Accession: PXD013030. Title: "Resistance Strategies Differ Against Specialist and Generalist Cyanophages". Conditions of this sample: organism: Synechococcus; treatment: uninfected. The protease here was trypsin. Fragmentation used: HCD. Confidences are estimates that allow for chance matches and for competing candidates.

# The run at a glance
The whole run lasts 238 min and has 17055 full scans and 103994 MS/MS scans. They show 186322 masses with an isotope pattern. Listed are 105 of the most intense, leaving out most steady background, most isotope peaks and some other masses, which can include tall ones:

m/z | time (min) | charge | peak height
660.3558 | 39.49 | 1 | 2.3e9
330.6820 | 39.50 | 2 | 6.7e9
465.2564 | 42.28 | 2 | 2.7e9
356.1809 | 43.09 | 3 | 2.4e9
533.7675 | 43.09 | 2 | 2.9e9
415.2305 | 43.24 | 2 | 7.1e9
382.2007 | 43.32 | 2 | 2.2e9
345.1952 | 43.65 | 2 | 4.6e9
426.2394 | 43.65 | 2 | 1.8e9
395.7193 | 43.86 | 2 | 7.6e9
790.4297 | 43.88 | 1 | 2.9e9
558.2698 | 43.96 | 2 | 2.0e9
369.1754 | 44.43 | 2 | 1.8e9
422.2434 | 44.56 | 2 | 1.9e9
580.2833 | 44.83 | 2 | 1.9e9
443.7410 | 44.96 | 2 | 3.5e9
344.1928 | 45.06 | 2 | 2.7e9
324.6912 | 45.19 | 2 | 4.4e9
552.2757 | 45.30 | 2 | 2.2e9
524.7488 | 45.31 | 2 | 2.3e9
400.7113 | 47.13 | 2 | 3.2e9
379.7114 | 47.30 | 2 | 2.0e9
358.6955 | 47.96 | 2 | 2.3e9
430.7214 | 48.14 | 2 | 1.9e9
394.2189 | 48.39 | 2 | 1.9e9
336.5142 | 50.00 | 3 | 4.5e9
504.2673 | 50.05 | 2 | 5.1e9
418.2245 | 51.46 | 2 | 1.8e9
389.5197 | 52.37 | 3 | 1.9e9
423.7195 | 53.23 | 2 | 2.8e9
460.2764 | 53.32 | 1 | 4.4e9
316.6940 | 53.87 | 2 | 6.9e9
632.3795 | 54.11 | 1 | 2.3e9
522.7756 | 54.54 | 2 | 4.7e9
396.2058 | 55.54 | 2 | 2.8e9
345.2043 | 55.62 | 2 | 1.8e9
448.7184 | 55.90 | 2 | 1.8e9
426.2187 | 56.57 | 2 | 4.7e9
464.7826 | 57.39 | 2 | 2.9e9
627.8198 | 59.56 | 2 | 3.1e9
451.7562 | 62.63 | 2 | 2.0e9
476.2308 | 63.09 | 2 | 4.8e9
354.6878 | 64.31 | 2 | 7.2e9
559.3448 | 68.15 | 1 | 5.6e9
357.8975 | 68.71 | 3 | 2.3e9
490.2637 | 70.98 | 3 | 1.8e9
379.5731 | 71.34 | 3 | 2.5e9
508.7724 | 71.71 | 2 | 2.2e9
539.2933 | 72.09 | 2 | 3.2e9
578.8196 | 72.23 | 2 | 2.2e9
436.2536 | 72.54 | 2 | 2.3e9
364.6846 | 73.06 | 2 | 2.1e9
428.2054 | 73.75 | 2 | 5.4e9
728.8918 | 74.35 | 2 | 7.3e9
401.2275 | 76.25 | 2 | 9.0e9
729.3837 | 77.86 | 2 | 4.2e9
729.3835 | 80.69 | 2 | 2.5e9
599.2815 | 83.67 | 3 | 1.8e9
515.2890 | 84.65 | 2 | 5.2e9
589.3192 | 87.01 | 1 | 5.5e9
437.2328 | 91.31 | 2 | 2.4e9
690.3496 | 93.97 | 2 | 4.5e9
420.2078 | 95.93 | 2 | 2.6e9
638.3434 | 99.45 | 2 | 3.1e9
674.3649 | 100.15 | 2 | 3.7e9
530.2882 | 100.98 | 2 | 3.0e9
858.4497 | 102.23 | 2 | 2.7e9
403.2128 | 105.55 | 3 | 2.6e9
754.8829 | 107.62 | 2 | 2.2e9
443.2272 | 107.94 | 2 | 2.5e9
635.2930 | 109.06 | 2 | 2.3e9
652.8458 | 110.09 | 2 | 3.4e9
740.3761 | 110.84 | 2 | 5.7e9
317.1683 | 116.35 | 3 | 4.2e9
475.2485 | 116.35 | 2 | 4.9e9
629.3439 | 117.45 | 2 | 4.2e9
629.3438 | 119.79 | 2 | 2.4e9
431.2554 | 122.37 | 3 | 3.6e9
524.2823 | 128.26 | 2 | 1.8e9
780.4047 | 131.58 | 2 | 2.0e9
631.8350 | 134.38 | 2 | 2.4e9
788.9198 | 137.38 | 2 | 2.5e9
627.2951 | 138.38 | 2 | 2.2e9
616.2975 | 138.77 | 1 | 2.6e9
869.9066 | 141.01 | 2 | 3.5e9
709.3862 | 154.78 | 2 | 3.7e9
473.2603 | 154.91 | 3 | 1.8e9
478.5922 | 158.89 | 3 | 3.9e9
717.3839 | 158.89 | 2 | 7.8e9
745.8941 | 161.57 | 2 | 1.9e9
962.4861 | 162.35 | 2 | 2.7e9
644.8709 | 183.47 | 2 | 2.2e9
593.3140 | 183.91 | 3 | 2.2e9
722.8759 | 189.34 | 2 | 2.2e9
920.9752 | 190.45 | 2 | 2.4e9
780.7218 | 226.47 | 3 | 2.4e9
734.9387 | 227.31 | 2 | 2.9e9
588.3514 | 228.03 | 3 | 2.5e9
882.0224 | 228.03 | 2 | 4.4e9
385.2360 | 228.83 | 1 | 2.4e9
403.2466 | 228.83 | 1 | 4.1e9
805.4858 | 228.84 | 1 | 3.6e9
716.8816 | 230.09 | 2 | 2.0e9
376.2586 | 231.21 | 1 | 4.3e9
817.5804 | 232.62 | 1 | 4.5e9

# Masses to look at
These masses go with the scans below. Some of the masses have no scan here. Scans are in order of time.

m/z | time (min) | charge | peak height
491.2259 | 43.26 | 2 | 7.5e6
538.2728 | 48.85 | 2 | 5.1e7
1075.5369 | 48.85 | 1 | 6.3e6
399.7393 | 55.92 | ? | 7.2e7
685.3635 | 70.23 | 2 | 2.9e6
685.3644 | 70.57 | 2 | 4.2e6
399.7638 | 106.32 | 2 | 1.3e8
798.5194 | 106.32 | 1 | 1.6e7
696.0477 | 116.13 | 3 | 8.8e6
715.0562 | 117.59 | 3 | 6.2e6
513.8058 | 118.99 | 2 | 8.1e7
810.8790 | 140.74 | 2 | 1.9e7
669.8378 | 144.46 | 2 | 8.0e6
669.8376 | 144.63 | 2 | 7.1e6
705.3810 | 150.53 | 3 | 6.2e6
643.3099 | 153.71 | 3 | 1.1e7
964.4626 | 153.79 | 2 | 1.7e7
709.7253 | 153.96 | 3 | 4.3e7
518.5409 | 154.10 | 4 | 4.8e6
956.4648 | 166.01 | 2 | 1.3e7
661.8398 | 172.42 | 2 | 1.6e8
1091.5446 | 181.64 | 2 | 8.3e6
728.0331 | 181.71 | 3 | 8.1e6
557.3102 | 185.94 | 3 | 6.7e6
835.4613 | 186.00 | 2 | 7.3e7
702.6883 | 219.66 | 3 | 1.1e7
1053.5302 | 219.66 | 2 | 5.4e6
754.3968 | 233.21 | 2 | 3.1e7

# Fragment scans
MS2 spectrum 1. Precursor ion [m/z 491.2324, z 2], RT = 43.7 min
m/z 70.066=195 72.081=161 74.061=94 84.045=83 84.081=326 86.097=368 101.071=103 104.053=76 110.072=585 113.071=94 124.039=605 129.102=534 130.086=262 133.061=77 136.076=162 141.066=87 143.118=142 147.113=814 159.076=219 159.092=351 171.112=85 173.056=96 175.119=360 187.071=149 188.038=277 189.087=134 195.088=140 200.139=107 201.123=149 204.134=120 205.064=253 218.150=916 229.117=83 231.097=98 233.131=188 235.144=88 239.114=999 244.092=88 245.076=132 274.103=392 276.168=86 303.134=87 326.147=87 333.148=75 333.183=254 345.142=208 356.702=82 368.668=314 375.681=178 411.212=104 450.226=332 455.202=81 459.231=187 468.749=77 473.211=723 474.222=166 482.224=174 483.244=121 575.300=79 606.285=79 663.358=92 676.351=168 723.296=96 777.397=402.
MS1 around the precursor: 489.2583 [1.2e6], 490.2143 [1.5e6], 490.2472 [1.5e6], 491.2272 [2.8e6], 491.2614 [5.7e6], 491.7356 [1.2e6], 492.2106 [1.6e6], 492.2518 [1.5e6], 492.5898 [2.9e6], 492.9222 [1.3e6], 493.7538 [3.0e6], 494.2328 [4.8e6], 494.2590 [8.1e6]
Matched peaks:
  147.113 y1
  575.300 y5
  676.351 y6
  777.397 y7
  205.064 b2
  129.102 y1-18
  130.086 y1-17
  141.066 b2-64
  459.231 prec-64^2+
  482.224 prec-18^2+
  72.081 immonium V
  74.061 immonium T
  84.045 immonium E-18
  84.081 immonium K-17
  104.053 immonium M
Candidates, best first:
- GM(ox)TTEEAVK [80%]
- GM(ox)TTEEVAK [20%]
The peaks leave doubt about the order of one residue pair.

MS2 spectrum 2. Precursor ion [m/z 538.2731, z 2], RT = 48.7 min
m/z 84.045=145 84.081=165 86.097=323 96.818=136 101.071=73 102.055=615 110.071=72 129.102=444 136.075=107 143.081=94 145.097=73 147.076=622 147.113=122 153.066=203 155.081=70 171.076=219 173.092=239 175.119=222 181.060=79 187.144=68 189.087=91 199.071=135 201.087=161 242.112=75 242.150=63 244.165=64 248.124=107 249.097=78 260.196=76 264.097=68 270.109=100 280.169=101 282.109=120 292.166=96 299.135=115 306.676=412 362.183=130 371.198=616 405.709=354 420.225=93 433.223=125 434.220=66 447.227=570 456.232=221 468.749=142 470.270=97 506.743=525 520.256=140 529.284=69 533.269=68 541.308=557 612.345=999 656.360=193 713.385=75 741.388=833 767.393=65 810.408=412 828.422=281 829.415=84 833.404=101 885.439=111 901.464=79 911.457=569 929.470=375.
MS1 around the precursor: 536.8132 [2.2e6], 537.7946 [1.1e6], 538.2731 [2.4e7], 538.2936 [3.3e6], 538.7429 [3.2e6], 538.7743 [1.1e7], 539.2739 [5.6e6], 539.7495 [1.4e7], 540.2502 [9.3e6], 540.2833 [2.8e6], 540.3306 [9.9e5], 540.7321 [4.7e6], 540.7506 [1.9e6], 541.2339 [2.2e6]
Matched peaks:
  147.076 y2
  248.124 y3
  470.270 b4
  541.308 b5
  612.345 b6
  306.676 b6^2+
  741.388 b7
  371.198 b7^2+
  828.422 b8
  929.470 b9
  810.408 b8-18
  405.709 b8-18^2+
  911.457 b9-18
  456.232 b9-18^2+
  143.081 internal AA
  145.097 internal TA-28
  155.081 internal TA-18
  171.076 internal ST-18
  173.092 internal TA
  189.087 internal ST
  201.087 internal AE
  84.045 immonium E-18
  86.097 immonium L/I
  102.055 immonium E
Candidates, best first:
- RLAEAAESTAG [99%]

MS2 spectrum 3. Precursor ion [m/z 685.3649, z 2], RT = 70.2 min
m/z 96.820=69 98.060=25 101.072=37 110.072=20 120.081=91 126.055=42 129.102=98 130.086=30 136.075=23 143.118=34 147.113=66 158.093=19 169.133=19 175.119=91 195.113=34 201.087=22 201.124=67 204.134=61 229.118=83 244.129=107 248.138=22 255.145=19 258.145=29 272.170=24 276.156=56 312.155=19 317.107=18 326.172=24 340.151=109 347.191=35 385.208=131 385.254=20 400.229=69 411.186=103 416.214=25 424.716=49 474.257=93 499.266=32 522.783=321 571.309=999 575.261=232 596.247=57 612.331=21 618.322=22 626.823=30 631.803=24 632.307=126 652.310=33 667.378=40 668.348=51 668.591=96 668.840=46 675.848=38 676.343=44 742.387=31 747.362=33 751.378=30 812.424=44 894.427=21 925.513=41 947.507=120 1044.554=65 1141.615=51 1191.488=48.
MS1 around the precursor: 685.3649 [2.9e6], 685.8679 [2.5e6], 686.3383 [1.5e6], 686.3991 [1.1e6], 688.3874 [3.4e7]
Matched peaks:
  175.119 y1
  272.170 y2
  400.229 y3
  652.310 y5
  751.378 y6
  947.507 y8
  474.257 y8^2+
  1044.554 y9
  522.783 y9^2+
  1141.615 y10
  571.309 y10^2+
  229.118 b2
  326.172 b3
  158.093 y1-17
  255.145 y2-17
  626.823 y11-18^2+
  201.124 a2
  195.113 internal PP
  676.343 internal PVVHDQ
  101.072 immonium Q
  110.072 immonium H
Candidates, best first:
- VEPPPVVHDQPR [99%]

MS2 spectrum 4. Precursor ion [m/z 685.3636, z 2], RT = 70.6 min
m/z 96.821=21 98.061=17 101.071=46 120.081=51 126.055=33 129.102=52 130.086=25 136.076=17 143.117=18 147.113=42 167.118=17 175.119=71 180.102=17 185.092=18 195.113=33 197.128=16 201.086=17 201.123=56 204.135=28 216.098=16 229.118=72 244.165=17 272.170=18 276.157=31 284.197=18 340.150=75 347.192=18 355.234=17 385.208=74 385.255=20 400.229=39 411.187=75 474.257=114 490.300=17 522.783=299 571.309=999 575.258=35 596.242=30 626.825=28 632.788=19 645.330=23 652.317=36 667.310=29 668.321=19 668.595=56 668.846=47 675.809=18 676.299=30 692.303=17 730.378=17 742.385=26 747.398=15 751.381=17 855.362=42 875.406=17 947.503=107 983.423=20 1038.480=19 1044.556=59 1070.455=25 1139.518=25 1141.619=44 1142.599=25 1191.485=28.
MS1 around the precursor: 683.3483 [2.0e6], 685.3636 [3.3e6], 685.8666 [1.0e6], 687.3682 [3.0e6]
Same precursor as scan 3 and at about the same time. Shared peaks include scan 3's y5, y6, y8, y8^2+, y9, y9^2+, y10 and y10^2+.
Matched peaks:
  175.119 y1
  272.170 y2
  400.229 y3
  652.317 y5
  751.381 y6
  947.503 y8
  474.257 y8^2+
  1044.556 y9
  522.783 y9^2+
  1141.619 y10
  571.309 y10^2+
  229.118 b2
  626.825 y11-18^2+
  201.123 a2
  167.118 internal PP-28
  195.113 internal PP
  197.128 internal PV
  490.300 internal PPPVV
  101.071 immonium Q
Candidates, best first:
- VEPPPVVHDQPR [99%]

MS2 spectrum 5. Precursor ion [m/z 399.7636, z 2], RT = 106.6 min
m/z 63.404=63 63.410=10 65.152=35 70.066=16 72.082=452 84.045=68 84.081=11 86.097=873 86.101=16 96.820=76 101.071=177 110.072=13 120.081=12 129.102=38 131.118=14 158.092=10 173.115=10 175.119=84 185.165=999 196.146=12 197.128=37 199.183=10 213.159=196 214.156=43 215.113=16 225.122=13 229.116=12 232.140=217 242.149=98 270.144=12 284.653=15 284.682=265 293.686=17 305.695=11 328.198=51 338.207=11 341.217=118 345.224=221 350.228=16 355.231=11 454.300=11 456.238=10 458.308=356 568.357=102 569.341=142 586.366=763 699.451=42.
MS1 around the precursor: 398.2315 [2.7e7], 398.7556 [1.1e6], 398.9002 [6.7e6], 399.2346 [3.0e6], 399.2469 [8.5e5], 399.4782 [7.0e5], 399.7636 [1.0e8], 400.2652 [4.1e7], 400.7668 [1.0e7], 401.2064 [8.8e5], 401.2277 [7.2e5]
Matched peaks:
  175.119 y1
  232.140 y2
  345.224 y3
  458.308 y4
  586.366 y5
  293.686 y5^2+
  699.451 y6
  350.228 y6^2+
  213.159 b2
  341.217 b3
  454.300 b4
  158.092 y1-17
  215.113 y2-17
  328.198 y3-17
  569.341 y5-17
  185.165 a2
  214.156 internal IQ-28
  242.149 internal IQ
  355.231 internal IQI
  72.082 immonium V
  84.045 immonium Q-17
  86.097 immonium L/I
  101.071 immonium Q
Candidates, best first:
- VIQILGR [99%]

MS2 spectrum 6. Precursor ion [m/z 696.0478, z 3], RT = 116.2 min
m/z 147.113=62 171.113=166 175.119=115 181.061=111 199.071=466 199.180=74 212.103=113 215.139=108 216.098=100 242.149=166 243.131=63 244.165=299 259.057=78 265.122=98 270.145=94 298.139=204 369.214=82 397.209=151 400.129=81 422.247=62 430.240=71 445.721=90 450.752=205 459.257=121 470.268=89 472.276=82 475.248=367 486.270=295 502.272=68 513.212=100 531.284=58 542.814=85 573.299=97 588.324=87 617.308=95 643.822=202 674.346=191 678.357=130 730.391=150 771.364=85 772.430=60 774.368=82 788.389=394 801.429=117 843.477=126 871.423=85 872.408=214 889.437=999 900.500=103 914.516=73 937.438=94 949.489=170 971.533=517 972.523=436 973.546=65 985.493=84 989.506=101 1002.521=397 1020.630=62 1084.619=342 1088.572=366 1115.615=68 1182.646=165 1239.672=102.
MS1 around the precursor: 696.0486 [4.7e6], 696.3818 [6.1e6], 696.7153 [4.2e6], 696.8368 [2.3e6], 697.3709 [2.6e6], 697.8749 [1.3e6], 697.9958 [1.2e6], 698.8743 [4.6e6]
Matched peaks:
  147.113 y1
  244.165 y2
  459.257 y4
  573.299 y5
  674.346 y6
  788.389 y7
  889.437 y8
  1002.521 y9
  1115.615 y10
  171.113 b2
  242.149 b3
  502.272 b5
  843.477 b9
  900.500 b10
  450.752 b10^2+
  971.533 b11
  486.270 b11^2+
  1084.619 b12
  542.814 b12^2+
  771.364 y7-17
  871.423 y8-18
  872.408 y8-17
  985.493 y9-17
  215.139 internal IT
  216.098 internal TN
Candidates, best first:
- AVAIM(ox)KAAAGALITNTNSQPK [99%]

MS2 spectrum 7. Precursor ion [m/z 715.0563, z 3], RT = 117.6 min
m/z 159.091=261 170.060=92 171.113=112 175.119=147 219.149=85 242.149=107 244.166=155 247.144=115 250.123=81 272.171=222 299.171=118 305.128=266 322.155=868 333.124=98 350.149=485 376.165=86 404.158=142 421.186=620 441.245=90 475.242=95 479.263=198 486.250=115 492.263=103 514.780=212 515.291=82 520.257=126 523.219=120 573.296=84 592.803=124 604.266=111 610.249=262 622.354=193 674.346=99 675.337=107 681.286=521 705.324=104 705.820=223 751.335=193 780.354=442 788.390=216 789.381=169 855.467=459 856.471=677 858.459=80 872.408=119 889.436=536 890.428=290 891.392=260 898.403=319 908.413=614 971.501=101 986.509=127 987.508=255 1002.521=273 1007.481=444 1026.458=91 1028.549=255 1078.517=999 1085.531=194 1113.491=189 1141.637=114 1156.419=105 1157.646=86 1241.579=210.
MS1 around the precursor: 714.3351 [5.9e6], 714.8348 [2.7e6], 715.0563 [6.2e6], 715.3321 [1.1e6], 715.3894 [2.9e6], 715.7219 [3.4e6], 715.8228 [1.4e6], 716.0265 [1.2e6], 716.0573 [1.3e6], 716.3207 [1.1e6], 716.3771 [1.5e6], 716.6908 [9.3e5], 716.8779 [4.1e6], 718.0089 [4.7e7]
Matched peaks: -
Candidates, best first: none found

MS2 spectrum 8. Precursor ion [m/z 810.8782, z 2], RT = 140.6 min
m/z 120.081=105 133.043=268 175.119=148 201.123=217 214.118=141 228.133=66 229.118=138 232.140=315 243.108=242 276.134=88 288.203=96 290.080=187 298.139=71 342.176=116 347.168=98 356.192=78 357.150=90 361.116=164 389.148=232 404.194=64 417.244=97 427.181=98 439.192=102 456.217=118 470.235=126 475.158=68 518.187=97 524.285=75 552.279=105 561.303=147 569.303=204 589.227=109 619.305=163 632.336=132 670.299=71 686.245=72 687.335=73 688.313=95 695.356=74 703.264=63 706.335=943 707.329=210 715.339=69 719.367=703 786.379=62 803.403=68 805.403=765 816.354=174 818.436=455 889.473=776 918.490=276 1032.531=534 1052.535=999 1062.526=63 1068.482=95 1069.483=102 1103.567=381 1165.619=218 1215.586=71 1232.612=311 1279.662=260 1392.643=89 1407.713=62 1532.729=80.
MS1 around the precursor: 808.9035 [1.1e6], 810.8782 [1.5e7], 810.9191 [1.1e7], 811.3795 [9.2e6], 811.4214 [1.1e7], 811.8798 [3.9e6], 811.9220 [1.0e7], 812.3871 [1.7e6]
Matched peaks:
  175.119 y1
  288.203 y2
  417.244 y3
  619.305 y5
  706.335 y6
  805.403 y7
  918.490 y8
  1032.531 y9
  1103.567 y10
  1232.612 y11
  1392.643 y12
  229.118 b2
  389.148 b3
  518.187 b4
  589.227 b5
  703.264 b6
  816.354 b7
  1215.586 y11-17
  686.245 b6-17
  201.123 a2
  228.133 internal NL
  290.080 internal C(cam)E
  361.116 internal C(cam)EA
  475.158 internal C(cam)EAN
  133.043 immonium C(cam)
Candidates, best first:
- DLC(cam)EANLVSSDELR [99%]

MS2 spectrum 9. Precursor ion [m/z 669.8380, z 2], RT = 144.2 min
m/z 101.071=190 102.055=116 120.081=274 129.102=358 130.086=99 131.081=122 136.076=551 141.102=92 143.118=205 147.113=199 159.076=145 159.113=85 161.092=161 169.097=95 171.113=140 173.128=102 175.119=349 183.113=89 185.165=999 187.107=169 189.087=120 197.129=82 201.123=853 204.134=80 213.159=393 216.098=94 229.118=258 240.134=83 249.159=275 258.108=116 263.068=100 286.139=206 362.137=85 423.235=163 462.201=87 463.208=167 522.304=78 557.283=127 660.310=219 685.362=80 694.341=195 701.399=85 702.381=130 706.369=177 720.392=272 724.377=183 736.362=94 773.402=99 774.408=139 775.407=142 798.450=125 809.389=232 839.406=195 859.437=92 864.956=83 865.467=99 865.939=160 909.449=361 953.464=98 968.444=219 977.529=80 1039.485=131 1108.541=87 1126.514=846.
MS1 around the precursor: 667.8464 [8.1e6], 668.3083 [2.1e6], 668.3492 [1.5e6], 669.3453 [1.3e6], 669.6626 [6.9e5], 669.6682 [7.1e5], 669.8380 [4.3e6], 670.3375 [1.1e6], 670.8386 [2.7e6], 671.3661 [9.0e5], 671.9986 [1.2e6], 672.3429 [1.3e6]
Matched peaks:
  175.119 y1
  423.235 y3
  522.304 y4
  724.377 y5
  839.406 y6
  968.444 y7
  1039.485 y8
  1126.514 y9
  213.159 b2
  706.369 y5-18
  185.165 a2
  102.055 immonium E
  120.081 immonium F
Candidates, best first:
- LVSAEDW(ox)VFTR [90%]

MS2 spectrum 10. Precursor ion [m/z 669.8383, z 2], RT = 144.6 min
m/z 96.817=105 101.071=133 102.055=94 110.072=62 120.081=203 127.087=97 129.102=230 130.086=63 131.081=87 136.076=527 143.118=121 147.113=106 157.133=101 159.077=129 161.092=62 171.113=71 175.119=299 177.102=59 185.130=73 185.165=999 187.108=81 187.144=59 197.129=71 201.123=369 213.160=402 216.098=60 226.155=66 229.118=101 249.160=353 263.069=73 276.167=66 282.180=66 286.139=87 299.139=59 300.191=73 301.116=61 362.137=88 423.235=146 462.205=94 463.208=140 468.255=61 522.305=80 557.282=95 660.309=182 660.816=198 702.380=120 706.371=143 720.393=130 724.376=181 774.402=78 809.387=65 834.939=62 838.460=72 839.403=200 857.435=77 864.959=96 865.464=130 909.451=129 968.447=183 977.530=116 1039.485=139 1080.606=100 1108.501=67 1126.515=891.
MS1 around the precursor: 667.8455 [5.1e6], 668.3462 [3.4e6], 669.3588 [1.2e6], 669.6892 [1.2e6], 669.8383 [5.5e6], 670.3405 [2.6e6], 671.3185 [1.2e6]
The same precursor as scan 9 and at about the same time. Shared peaks include that scan's y1, y3, y4, y5, y6, y7, y8 and y9.
Matched peaks:
  175.119 y1
  276.167 y2
  423.235 y3
  522.305 y4
  724.376 y5
  839.403 y6
  968.447 y7
  1039.485 y8
  1126.515 y9
  213.160 b2
  300.191 b3
  706.371 y5-18
  1108.501 y9-18
  282.180 b3-18
  185.165 a2
  131.081 internal SA-28
  159.077 internal SA
  187.108 internal VS
  102.055 immonium E
  120.081 immonium F
Candidates, best first:
- LVSAEDW(ox)VFTR [90%]

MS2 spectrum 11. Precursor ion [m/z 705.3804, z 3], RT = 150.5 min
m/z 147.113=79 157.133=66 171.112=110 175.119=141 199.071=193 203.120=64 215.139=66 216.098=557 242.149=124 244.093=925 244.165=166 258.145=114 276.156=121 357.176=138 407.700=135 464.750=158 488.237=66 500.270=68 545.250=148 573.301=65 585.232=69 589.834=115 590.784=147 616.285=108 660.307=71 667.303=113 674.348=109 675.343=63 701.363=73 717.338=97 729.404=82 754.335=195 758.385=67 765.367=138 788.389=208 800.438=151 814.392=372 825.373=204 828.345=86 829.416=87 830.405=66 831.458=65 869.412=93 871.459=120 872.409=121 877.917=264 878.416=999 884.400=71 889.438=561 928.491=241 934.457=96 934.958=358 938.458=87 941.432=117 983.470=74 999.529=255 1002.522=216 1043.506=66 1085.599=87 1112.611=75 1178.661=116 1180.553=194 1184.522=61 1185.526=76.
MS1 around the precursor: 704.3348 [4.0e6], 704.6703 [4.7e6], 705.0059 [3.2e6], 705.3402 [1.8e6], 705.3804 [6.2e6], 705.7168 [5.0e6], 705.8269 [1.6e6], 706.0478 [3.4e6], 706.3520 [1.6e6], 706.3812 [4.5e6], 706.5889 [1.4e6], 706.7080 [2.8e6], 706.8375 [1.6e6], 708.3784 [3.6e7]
Matched peaks:
  147.113 y1
  244.165 y2
  573.301 y5
  674.348 y6
  788.389 y7
  889.438 y8
  1002.522 y9
  171.112 b2
  242.149 b3
  729.404 b7
  800.438 b8
  928.491 b10
  464.750 b10^2+
  999.529 b11
  500.270 b11^2+
  1112.611 b12
  872.409 y8-17
Candidates, best first:
- AVAIM(ox)K(fo)AAAGALITNTNSQPK [50%]
- something unlisted [50%]

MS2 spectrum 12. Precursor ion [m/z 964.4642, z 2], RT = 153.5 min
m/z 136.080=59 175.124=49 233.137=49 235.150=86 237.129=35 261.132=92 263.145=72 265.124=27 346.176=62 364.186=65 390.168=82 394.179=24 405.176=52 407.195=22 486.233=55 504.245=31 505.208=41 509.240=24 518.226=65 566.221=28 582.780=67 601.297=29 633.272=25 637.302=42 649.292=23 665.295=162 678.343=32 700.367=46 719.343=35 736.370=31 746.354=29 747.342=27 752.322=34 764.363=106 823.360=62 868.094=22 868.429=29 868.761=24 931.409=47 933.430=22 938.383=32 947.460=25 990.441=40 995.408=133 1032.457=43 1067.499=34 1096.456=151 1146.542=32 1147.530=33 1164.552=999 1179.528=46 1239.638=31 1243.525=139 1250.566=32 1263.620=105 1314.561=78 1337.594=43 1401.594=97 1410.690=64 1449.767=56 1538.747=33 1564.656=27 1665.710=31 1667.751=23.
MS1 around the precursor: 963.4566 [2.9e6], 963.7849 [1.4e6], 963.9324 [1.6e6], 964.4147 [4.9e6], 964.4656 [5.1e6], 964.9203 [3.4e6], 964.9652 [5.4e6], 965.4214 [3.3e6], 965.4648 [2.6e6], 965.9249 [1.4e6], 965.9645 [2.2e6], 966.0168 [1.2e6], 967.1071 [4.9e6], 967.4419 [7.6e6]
Matched peaks:
  678.343 y6
  1067.499 y9
  1164.552 y10
  582.780 y10^2+
  1263.620 y11
  1410.690 y12
  1538.747 y13
  390.168 b3
  518.226 b4
  665.295 b5
  764.363 b6
  1250.566 b10
  1146.542 y10-18
  1147.530 y10-17
  601.297 b5-64
  700.367 b6-64
  746.354 b6-18
  747.342 b6-17
  637.302 a5
  736.370 a6
  405.176 internal EQF
  504.245 internal EQFV
Candidates, best first:
- M(ox)LEQFVPPYESTVTDR [90%]
Probable second peptide in the scan: YVTYSAFTGDASVM(ox)EDR/2 at m/z 964.42, with b3 364.186, y4 566.221, y6 752.322, y7 823.360, b8 933.430, y8 938.383, y9 995.408, y10 1096.456, y11 1243.525, y12 1314.561, y13 1401.594, y14 1564.656, y15 1665.710

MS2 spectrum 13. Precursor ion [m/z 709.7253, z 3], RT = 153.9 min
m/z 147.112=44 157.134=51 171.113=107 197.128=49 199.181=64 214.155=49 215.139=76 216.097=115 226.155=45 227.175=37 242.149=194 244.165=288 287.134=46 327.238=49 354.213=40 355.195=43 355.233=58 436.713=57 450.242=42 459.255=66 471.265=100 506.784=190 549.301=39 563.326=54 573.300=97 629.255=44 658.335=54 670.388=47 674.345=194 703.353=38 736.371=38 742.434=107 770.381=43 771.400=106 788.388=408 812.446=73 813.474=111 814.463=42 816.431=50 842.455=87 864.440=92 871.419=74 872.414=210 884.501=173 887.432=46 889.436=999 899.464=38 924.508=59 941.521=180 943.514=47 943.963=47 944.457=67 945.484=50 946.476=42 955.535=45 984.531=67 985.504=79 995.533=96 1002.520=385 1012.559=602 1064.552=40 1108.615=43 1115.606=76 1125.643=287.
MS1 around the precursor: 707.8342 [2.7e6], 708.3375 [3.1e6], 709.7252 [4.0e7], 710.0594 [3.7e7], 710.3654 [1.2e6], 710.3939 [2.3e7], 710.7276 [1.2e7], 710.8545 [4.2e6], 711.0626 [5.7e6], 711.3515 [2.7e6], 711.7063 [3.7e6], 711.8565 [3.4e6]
Relative to scan 6, this peptide measures about 41.03 Da heavier. Recurring here: that scan's y2, y4, y5, y6, y7, y8, y9 and y10. Shifted by that mass, divided by the ion's charge: scan 6's b9 to 884.501, b10 to 941.521, b10^2+ to 471.265, b11 to 1012.559, b11^2+ to 506.784.
Matched peaks:
  147.112 y1
  244.165 y2
  459.255 y4
  573.300 y5
  674.345 y6
  788.388 y7
  889.436 y8
  1002.520 y9
  1115.606 y10
  943.514 y18^2+
  171.113 b2
  242.149 b3
  355.233 b4
  742.434 b7
  884.501 b9
  941.521 b10
  471.265 b10^2+
  1012.559 b11
  506.784 b11^2+
  1125.643 b12
  563.326 b12^2+
  670.388 b14^2+
  226.155 y2-18
  354.213 y3-18
  355.195 y3-17
  770.381 y7-18
  871.419 y8-18
  872.414 y8-17
  436.713 y8-17^2+
  549.301 y10-18^2+
  812.446 y16-18^2+
  995.533 b11-17
  1108.615 b12-17
  214.155 a3
  327.238 a4
  197.128 internal IT-18
  199.181 internal LI-28
  215.139 internal IT
  216.097 internal TN
  227.175 internal LI
Candidates, best first:
- AVAIMK(cam)AAAGALITNTNSQPK [50%]
- AVAIM(cam)KAAAGALITNTNSQPK [20%]
- something unlisted [30%]
Too few site-determining ions to place the modification firmly.

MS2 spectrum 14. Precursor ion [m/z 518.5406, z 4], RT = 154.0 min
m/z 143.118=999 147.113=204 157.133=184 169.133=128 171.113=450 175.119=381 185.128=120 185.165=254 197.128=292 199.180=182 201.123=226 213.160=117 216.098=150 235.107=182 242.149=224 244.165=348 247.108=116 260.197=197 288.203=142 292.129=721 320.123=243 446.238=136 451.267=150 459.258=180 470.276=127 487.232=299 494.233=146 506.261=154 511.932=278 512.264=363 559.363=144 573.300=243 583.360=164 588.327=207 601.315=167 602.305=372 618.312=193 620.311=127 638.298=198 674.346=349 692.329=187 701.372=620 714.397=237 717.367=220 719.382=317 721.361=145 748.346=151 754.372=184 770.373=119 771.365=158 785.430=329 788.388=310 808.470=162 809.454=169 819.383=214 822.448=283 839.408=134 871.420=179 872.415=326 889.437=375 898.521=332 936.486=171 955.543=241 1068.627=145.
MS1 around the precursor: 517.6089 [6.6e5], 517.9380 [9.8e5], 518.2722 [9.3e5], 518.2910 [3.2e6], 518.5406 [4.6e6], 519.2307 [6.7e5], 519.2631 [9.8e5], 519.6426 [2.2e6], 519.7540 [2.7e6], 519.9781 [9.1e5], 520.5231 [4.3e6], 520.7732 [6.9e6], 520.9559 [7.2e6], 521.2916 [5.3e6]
Matched peaks:
  147.113 y1
  244.165 y2
  459.258 y4
  573.300 y5
  674.346 y6
  788.388 y7
  889.437 y8
  171.113 b2
  242.149 b3
  955.543 b11
  1068.627 b12
  770.373 y7-18
  771.365 y7-17
  871.420 y8-18
  872.415 y8-17
  143.118 a2
Candidates, best first:
- AVAIMKAAAGALITNTNSQPK selected as M+1 [99%]

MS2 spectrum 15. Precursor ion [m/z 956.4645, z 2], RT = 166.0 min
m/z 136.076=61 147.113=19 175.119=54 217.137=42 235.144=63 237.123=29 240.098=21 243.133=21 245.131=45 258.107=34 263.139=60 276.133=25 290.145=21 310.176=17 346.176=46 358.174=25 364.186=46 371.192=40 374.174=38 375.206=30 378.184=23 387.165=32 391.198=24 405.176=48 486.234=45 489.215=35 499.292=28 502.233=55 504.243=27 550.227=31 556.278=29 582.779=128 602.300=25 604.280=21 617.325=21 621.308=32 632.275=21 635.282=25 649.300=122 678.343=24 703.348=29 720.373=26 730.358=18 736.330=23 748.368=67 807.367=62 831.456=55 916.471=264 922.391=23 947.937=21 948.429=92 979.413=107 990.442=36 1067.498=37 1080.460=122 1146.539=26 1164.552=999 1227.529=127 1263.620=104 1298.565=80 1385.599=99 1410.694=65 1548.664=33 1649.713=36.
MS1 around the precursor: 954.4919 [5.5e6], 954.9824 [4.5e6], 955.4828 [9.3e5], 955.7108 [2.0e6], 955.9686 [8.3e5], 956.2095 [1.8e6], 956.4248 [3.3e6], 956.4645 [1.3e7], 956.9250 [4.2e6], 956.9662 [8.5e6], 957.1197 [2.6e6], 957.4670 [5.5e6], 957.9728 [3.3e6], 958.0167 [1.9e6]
Relative to scan 12, the neutral mass is about 16.00 Da lighter. Recurring here: scan 12's y6, y9, y10, y10^2+, y11 and y12. Shifted by that mass: scan 12's b3 to 374.174, b4 to 502.233, b5 to 649.300, b6 to 748.368.
Matched peaks:
  175.119 y1
  290.145 y2
  678.343 y6
  1067.498 y9
  1164.552 y10
  582.779 y10^2+
  1263.620 y11
  1410.694 y12
  245.131 b2
  374.174 b3
  502.233 b4
  649.300 b5
  748.368 b6
  1146.539 y10-18
  632.275 b5-17
  730.358 b6-18
  217.137 a2
  346.176 a3
  621.308 a5
  720.373 a6
  240.098 internal EQ-18
  243.133 internal LE
  258.107 internal EQ
  276.133 internal QF
  358.174 internal PPY
  371.192 internal LEQ
  387.165 internal EQF-18
  405.176 internal EQF
  504.243 internal EQFV
  136.076 immonium Y
Candidates, best first:
- MLEQFVPPYESTVTDR [99%]
Probable second peptide in the scan: YVTYSAFTGDASVMEDR/2 at m/z 956.42, with b2 263.139, b3 364.186, y4 550.227, y6 736.330, y7 807.367, y8 922.391, y9 979.413, y10 1080.460, y11 1227.529, y12 1298.565, y13 1385.599, y14 1548.664, y15 1649.713

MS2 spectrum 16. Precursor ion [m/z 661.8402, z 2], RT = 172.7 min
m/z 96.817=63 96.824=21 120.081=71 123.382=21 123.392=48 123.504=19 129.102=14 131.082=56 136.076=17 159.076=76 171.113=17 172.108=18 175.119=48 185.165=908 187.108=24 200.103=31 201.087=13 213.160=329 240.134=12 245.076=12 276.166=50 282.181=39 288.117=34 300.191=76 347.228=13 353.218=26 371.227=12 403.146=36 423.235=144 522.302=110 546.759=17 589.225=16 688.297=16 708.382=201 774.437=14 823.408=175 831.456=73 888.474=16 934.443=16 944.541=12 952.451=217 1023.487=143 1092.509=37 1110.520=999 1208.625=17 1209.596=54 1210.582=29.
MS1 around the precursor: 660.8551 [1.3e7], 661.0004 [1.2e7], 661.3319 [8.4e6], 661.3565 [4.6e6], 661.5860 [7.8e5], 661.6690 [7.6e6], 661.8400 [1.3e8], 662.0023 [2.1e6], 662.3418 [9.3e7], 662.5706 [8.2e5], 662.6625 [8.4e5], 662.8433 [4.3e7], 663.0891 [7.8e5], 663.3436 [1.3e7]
Relative to scan 9, this peptide measures about 16.00 Da lighter. The peaks in common include scan 9's b2, y1, y3 and y4. Moved by the same mass: scan 9's y5 to 708.382, y6 to 823.408, y7 to 952.451, y8 to 1023.487, y9 to 1110.520.
Matched peaks:
  175.119 y1
  276.166 y2
  423.235 y3
  522.302 y4
  708.382 y5
  823.408 y6
  952.451 y7
  1023.487 y8
  1110.520 y9
  1209.596 y10
  213.160 b2
  300.191 b3
  371.227 b4
  934.443 y7-18
  1092.509 y9-18
  546.759 y9-18^2+
  282.181 b3-18
  353.218 b4-18
  185.165 a2
  131.082 internal SA-28
  159.076 internal SA
  187.108 internal VS
  201.087 internal AE
  245.076 internal ED
  288.117 internal SAE
  403.146 internal SAED
  120.081 immonium F
Candidates, best first:
- LVSAEDWVFTR [99%]

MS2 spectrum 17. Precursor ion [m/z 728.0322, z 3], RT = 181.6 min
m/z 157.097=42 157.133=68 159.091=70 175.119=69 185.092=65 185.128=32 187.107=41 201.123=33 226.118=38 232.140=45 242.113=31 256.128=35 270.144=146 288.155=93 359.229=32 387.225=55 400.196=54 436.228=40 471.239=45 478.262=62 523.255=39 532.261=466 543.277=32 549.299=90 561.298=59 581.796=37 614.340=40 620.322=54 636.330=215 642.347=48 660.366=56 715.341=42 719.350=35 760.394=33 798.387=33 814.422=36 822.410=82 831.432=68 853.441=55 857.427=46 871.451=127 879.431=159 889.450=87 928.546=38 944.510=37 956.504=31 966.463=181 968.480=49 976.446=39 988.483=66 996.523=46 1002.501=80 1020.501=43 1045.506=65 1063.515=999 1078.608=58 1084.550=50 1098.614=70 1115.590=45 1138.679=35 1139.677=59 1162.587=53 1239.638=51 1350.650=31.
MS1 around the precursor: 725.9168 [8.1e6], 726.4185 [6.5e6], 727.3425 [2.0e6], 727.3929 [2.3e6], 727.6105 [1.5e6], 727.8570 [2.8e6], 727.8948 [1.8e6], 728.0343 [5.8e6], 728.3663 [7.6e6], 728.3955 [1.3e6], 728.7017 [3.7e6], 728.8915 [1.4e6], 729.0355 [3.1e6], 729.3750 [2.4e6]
Matched peaks:
  175.119 y1
  478.262 y4
  549.299 y5
  636.330 y6
  822.410 y7
  879.431 y8
  966.463 y9
  1063.515 y10
  532.261 y10^2+
  1162.587 y11
  581.796 y11^2+
  1350.650 y13
  288.155 b3
  387.225 b4
  1020.501 b11
  1045.506 y10-18
  523.255 y10-18^2+
  270.144 b3-18
  543.277 b6-18
  642.347 b7-18
  814.422 b9-18
  871.451 b10-18
  359.229 a4
  157.097 internal PS-28
  185.092 internal PS
  187.107 internal VS
  201.123 internal SL
  242.113 internal PSG
  159.091 immonium W
Candidates, best first:
- SSLVSSVATGMVPSGWSATTTR [99%]

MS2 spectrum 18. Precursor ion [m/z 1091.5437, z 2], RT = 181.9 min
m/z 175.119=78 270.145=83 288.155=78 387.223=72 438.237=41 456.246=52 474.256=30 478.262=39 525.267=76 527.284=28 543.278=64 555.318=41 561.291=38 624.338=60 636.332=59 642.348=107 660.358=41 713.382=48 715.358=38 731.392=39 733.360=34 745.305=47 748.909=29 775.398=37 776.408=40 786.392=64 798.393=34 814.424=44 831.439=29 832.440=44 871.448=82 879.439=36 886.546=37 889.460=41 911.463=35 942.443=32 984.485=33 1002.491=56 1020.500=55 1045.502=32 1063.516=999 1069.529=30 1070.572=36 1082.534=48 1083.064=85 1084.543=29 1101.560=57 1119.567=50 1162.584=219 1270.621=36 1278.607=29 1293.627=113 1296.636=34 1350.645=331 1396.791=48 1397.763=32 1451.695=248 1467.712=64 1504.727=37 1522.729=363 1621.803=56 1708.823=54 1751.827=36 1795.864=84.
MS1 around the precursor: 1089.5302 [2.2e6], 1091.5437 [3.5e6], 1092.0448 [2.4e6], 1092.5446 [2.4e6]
Same neutral mass as scan 17, at another charge and at about the same time. Shared peaks include that scan's b11, y1, y4, y6, y8, y10, y11 and y13.
Matched peaks:
  175.119 y1
  478.262 y4
  636.332 y6
  879.439 y8
  1063.516 y10
  1162.584 y11
  1293.627 y12
  1350.645 y13
  1451.695 y14
  1522.729 y15
  1621.803 y16
  1708.823 y17
  1795.864 y18
  288.155 b3
  387.223 b4
  474.256 b5
  561.291 b6
  660.358 b7
  731.392 b8
  832.440 b9
  889.460 b10
  1020.500 b11
  1119.567 b12
  1045.502 y10-18
  1504.727 y15-18
  270.145 b3-18
  456.246 b5-18
  543.278 b6-18
  642.348 b7-18
  713.382 b8-18
  814.424 b9-18
  871.448 b10-18
  1002.491 b11-18
  1101.560 b12-18
  1082.534 prec-18^2+
Candidates, best first:
- SSLVSSVATGMVPSGWSATTTR [99%]

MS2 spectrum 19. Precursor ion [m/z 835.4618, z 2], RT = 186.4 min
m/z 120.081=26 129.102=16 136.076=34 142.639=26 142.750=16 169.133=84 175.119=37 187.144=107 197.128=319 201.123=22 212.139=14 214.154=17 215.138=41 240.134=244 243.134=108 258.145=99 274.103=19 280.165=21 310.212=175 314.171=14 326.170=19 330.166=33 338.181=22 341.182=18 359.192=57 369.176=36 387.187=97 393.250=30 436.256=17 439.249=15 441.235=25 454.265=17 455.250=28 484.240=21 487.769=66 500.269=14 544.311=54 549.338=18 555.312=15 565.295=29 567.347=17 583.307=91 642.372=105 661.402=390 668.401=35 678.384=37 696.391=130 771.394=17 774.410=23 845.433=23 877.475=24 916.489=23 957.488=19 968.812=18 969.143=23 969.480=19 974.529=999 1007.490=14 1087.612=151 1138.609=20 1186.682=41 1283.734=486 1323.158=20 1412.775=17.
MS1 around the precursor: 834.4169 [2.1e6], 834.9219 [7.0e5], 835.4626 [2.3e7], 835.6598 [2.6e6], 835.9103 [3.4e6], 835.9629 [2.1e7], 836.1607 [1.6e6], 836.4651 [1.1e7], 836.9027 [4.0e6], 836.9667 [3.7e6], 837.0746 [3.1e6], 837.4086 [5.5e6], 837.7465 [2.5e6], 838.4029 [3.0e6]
Matched peaks:
  175.119 y1
  338.181 y2
  661.402 y5
  877.475 y7
  974.529 y8
  487.769 y8^2+
  1087.612 y9
  544.311 y9^2+
  1186.682 y10
  1283.734 y11
  642.372 y11^2+
  1412.775 y12
  258.145 b3
  387.187 b4
  484.240 b5
  583.307 b6
  696.391 b7
  240.134 b3-18
  369.176 b4-18
  565.295 b6-18
  678.384 b7-18
  359.192 a4
  555.312 a6
  668.401 a7
  169.133 internal PV-28
  197.128 internal PV
  201.123 internal SL
  215.138 internal LE-28
  243.134 internal LE
  310.212 internal PVI
  326.170 internal EPV
  330.166 internal SLE
  136.076 immonium Y
Candidates, best first:
- GSLEPVIPTDPLIYR [99%]

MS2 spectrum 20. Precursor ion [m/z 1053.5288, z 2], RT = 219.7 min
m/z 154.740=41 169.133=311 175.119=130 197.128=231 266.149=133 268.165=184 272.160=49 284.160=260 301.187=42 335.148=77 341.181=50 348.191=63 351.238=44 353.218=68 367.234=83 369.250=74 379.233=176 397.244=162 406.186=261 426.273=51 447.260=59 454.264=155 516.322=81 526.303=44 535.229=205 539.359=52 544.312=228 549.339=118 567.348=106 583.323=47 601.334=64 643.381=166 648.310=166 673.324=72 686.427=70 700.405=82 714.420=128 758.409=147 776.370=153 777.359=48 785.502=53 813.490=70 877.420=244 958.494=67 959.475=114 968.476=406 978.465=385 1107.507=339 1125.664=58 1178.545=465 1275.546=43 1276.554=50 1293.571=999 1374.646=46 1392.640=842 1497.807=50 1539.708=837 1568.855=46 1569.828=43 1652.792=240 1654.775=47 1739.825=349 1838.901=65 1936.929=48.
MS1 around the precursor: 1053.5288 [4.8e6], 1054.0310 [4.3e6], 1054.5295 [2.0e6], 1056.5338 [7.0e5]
Matched peaks:
  175.119 y1
  335.148 y2
  406.186 y3
  535.229 y4
  648.310 y5
  776.370 y6
  877.420 y7
  978.465 y8
  1107.507 y9
  1178.545 y10
  1293.571 y11
  1392.640 y12
  1539.708 y13
  1652.792 y14
  1739.825 y15
  1838.901 y16
  968.476 y17^2+
  268.165 b3
  367.234 b4
  454.264 b5
  567.348 b6
  714.420 b7
  813.490 b8
  1276.554 y11-17
  959.475 y17-18^2+
  549.339 b6-18
  426.273 a5
  686.427 a7
  169.133 internal PV-28
  197.128 internal PV
  266.149 internal PVS-18
  284.160 internal PVS
  348.191 internal SLF
  397.244 internal IPVS
  447.260 internal VSLF
  544.312 internal PVSLF
  643.381 internal PVSLFV
Candidates, best first:
- GIPVSLFVDAETTQLEAC(cam)R [99%]

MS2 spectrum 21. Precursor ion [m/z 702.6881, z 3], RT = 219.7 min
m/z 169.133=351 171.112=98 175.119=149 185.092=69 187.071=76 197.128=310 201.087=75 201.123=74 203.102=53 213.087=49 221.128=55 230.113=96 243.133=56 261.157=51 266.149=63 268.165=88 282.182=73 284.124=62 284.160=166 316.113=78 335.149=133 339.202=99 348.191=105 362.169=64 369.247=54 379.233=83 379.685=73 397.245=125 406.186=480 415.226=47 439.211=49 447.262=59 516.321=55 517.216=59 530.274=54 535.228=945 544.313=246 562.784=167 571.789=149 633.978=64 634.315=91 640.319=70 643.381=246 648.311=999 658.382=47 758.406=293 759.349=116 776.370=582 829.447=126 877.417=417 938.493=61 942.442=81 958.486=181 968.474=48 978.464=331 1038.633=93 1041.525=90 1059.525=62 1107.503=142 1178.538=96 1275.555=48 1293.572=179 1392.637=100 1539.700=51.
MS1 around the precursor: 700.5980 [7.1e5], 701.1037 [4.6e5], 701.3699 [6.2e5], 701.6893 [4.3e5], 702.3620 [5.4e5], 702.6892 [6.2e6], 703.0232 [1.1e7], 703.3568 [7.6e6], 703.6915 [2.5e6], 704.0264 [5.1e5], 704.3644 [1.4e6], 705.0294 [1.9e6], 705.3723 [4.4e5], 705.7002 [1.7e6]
The same neutral mass as scan 20, in a different charge state and at about the same time. The peaks in common include that scan's y7, y8, y9, y10, y11, y12, y13 and y17^2+.
Matched peaks:
  175.119 y1
  335.149 y2
  406.186 y3
  535.228 y4
  648.311 y5
  776.370 y6
  877.417 y7
  439.211 y7^2+
  978.464 y8
  1107.503 y9
  1178.538 y10
  1293.572 y11
  1392.637 y12
  1539.700 y13
  968.474 y17^2+
  171.112 b2
  268.165 b3
  517.216 y4-18
  759.349 y6-17
  379.685 y6-18^2+
  1275.555 y11-18
  169.133 internal PV-28
  185.092 internal TT-18
  187.071 internal DA
  197.128 internal PV
  201.087 internal AE
  201.123 internal SL
  203.102 internal TT
  230.113 internal TQ
  243.133 internal LE
  261.157 internal LF
  266.149 internal PVS-18
  284.160 internal PVS
  316.113 internal DAE
  348.191 internal SLF
  362.169 internal FVD
  397.245 internal IPVS
  447.262 internal VSLF
  544.313 internal PVSLF
  643.381 internal PVSLFV
Candidates, best first:
- GIPVSLFVDAETTQLEAC(cam)R [99%]

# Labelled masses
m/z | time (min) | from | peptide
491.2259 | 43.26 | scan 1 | GM(ox)TTEEAVK (uncertain)
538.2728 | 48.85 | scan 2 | RLAEAAESTAG
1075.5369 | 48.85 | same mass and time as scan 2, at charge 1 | RLAEAAESTAG
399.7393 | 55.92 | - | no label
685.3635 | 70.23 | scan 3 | VEPPPVVHDQPR
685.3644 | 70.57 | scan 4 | VEPPPVVHDQPR
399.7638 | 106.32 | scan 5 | VIQILGR
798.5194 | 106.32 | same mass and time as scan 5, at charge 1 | VIQILGR
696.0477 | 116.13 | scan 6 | AVAIM(ox)KAAAGALITNTNSQPK
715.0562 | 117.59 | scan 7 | no label
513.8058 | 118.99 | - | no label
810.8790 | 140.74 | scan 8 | DLC(cam)EANLVSSDELR
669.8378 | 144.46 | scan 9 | LVSAEDW(ox)VFTR
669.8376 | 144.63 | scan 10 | LVSAEDW(ox)VFTR
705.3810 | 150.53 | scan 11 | AVAIM(ox)K(fo)AAAGALITNTNSQPK (only a guess)
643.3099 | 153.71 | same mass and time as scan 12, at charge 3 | M(ox)LEQFVPPYESTVTDR
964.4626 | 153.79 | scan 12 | M(ox)LEQFVPPYESTVTDR
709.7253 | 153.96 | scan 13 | AVAIMK(cam)AAAGALITNTNSQPK (uncertain)
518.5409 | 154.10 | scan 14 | AVAIMKAAAGALITNTNSQPK selected as M+1
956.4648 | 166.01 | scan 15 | MLEQFVPPYESTVTDR
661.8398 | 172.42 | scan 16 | LVSAEDWVFTR
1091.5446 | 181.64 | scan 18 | SSLVSSVATGMVPSGWSATTTR
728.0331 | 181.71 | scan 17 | SSLVSSVATGMVPSGWSATTTR
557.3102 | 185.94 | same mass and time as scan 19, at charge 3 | GSLEPVIPTDPLIYR
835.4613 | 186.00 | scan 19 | GSLEPVIPTDPLIYR
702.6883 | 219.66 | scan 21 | GIPVSLFVDAETTQLEAC(cam)R
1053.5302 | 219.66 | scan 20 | GIPVSLFVDAETTQLEAC(cam)R
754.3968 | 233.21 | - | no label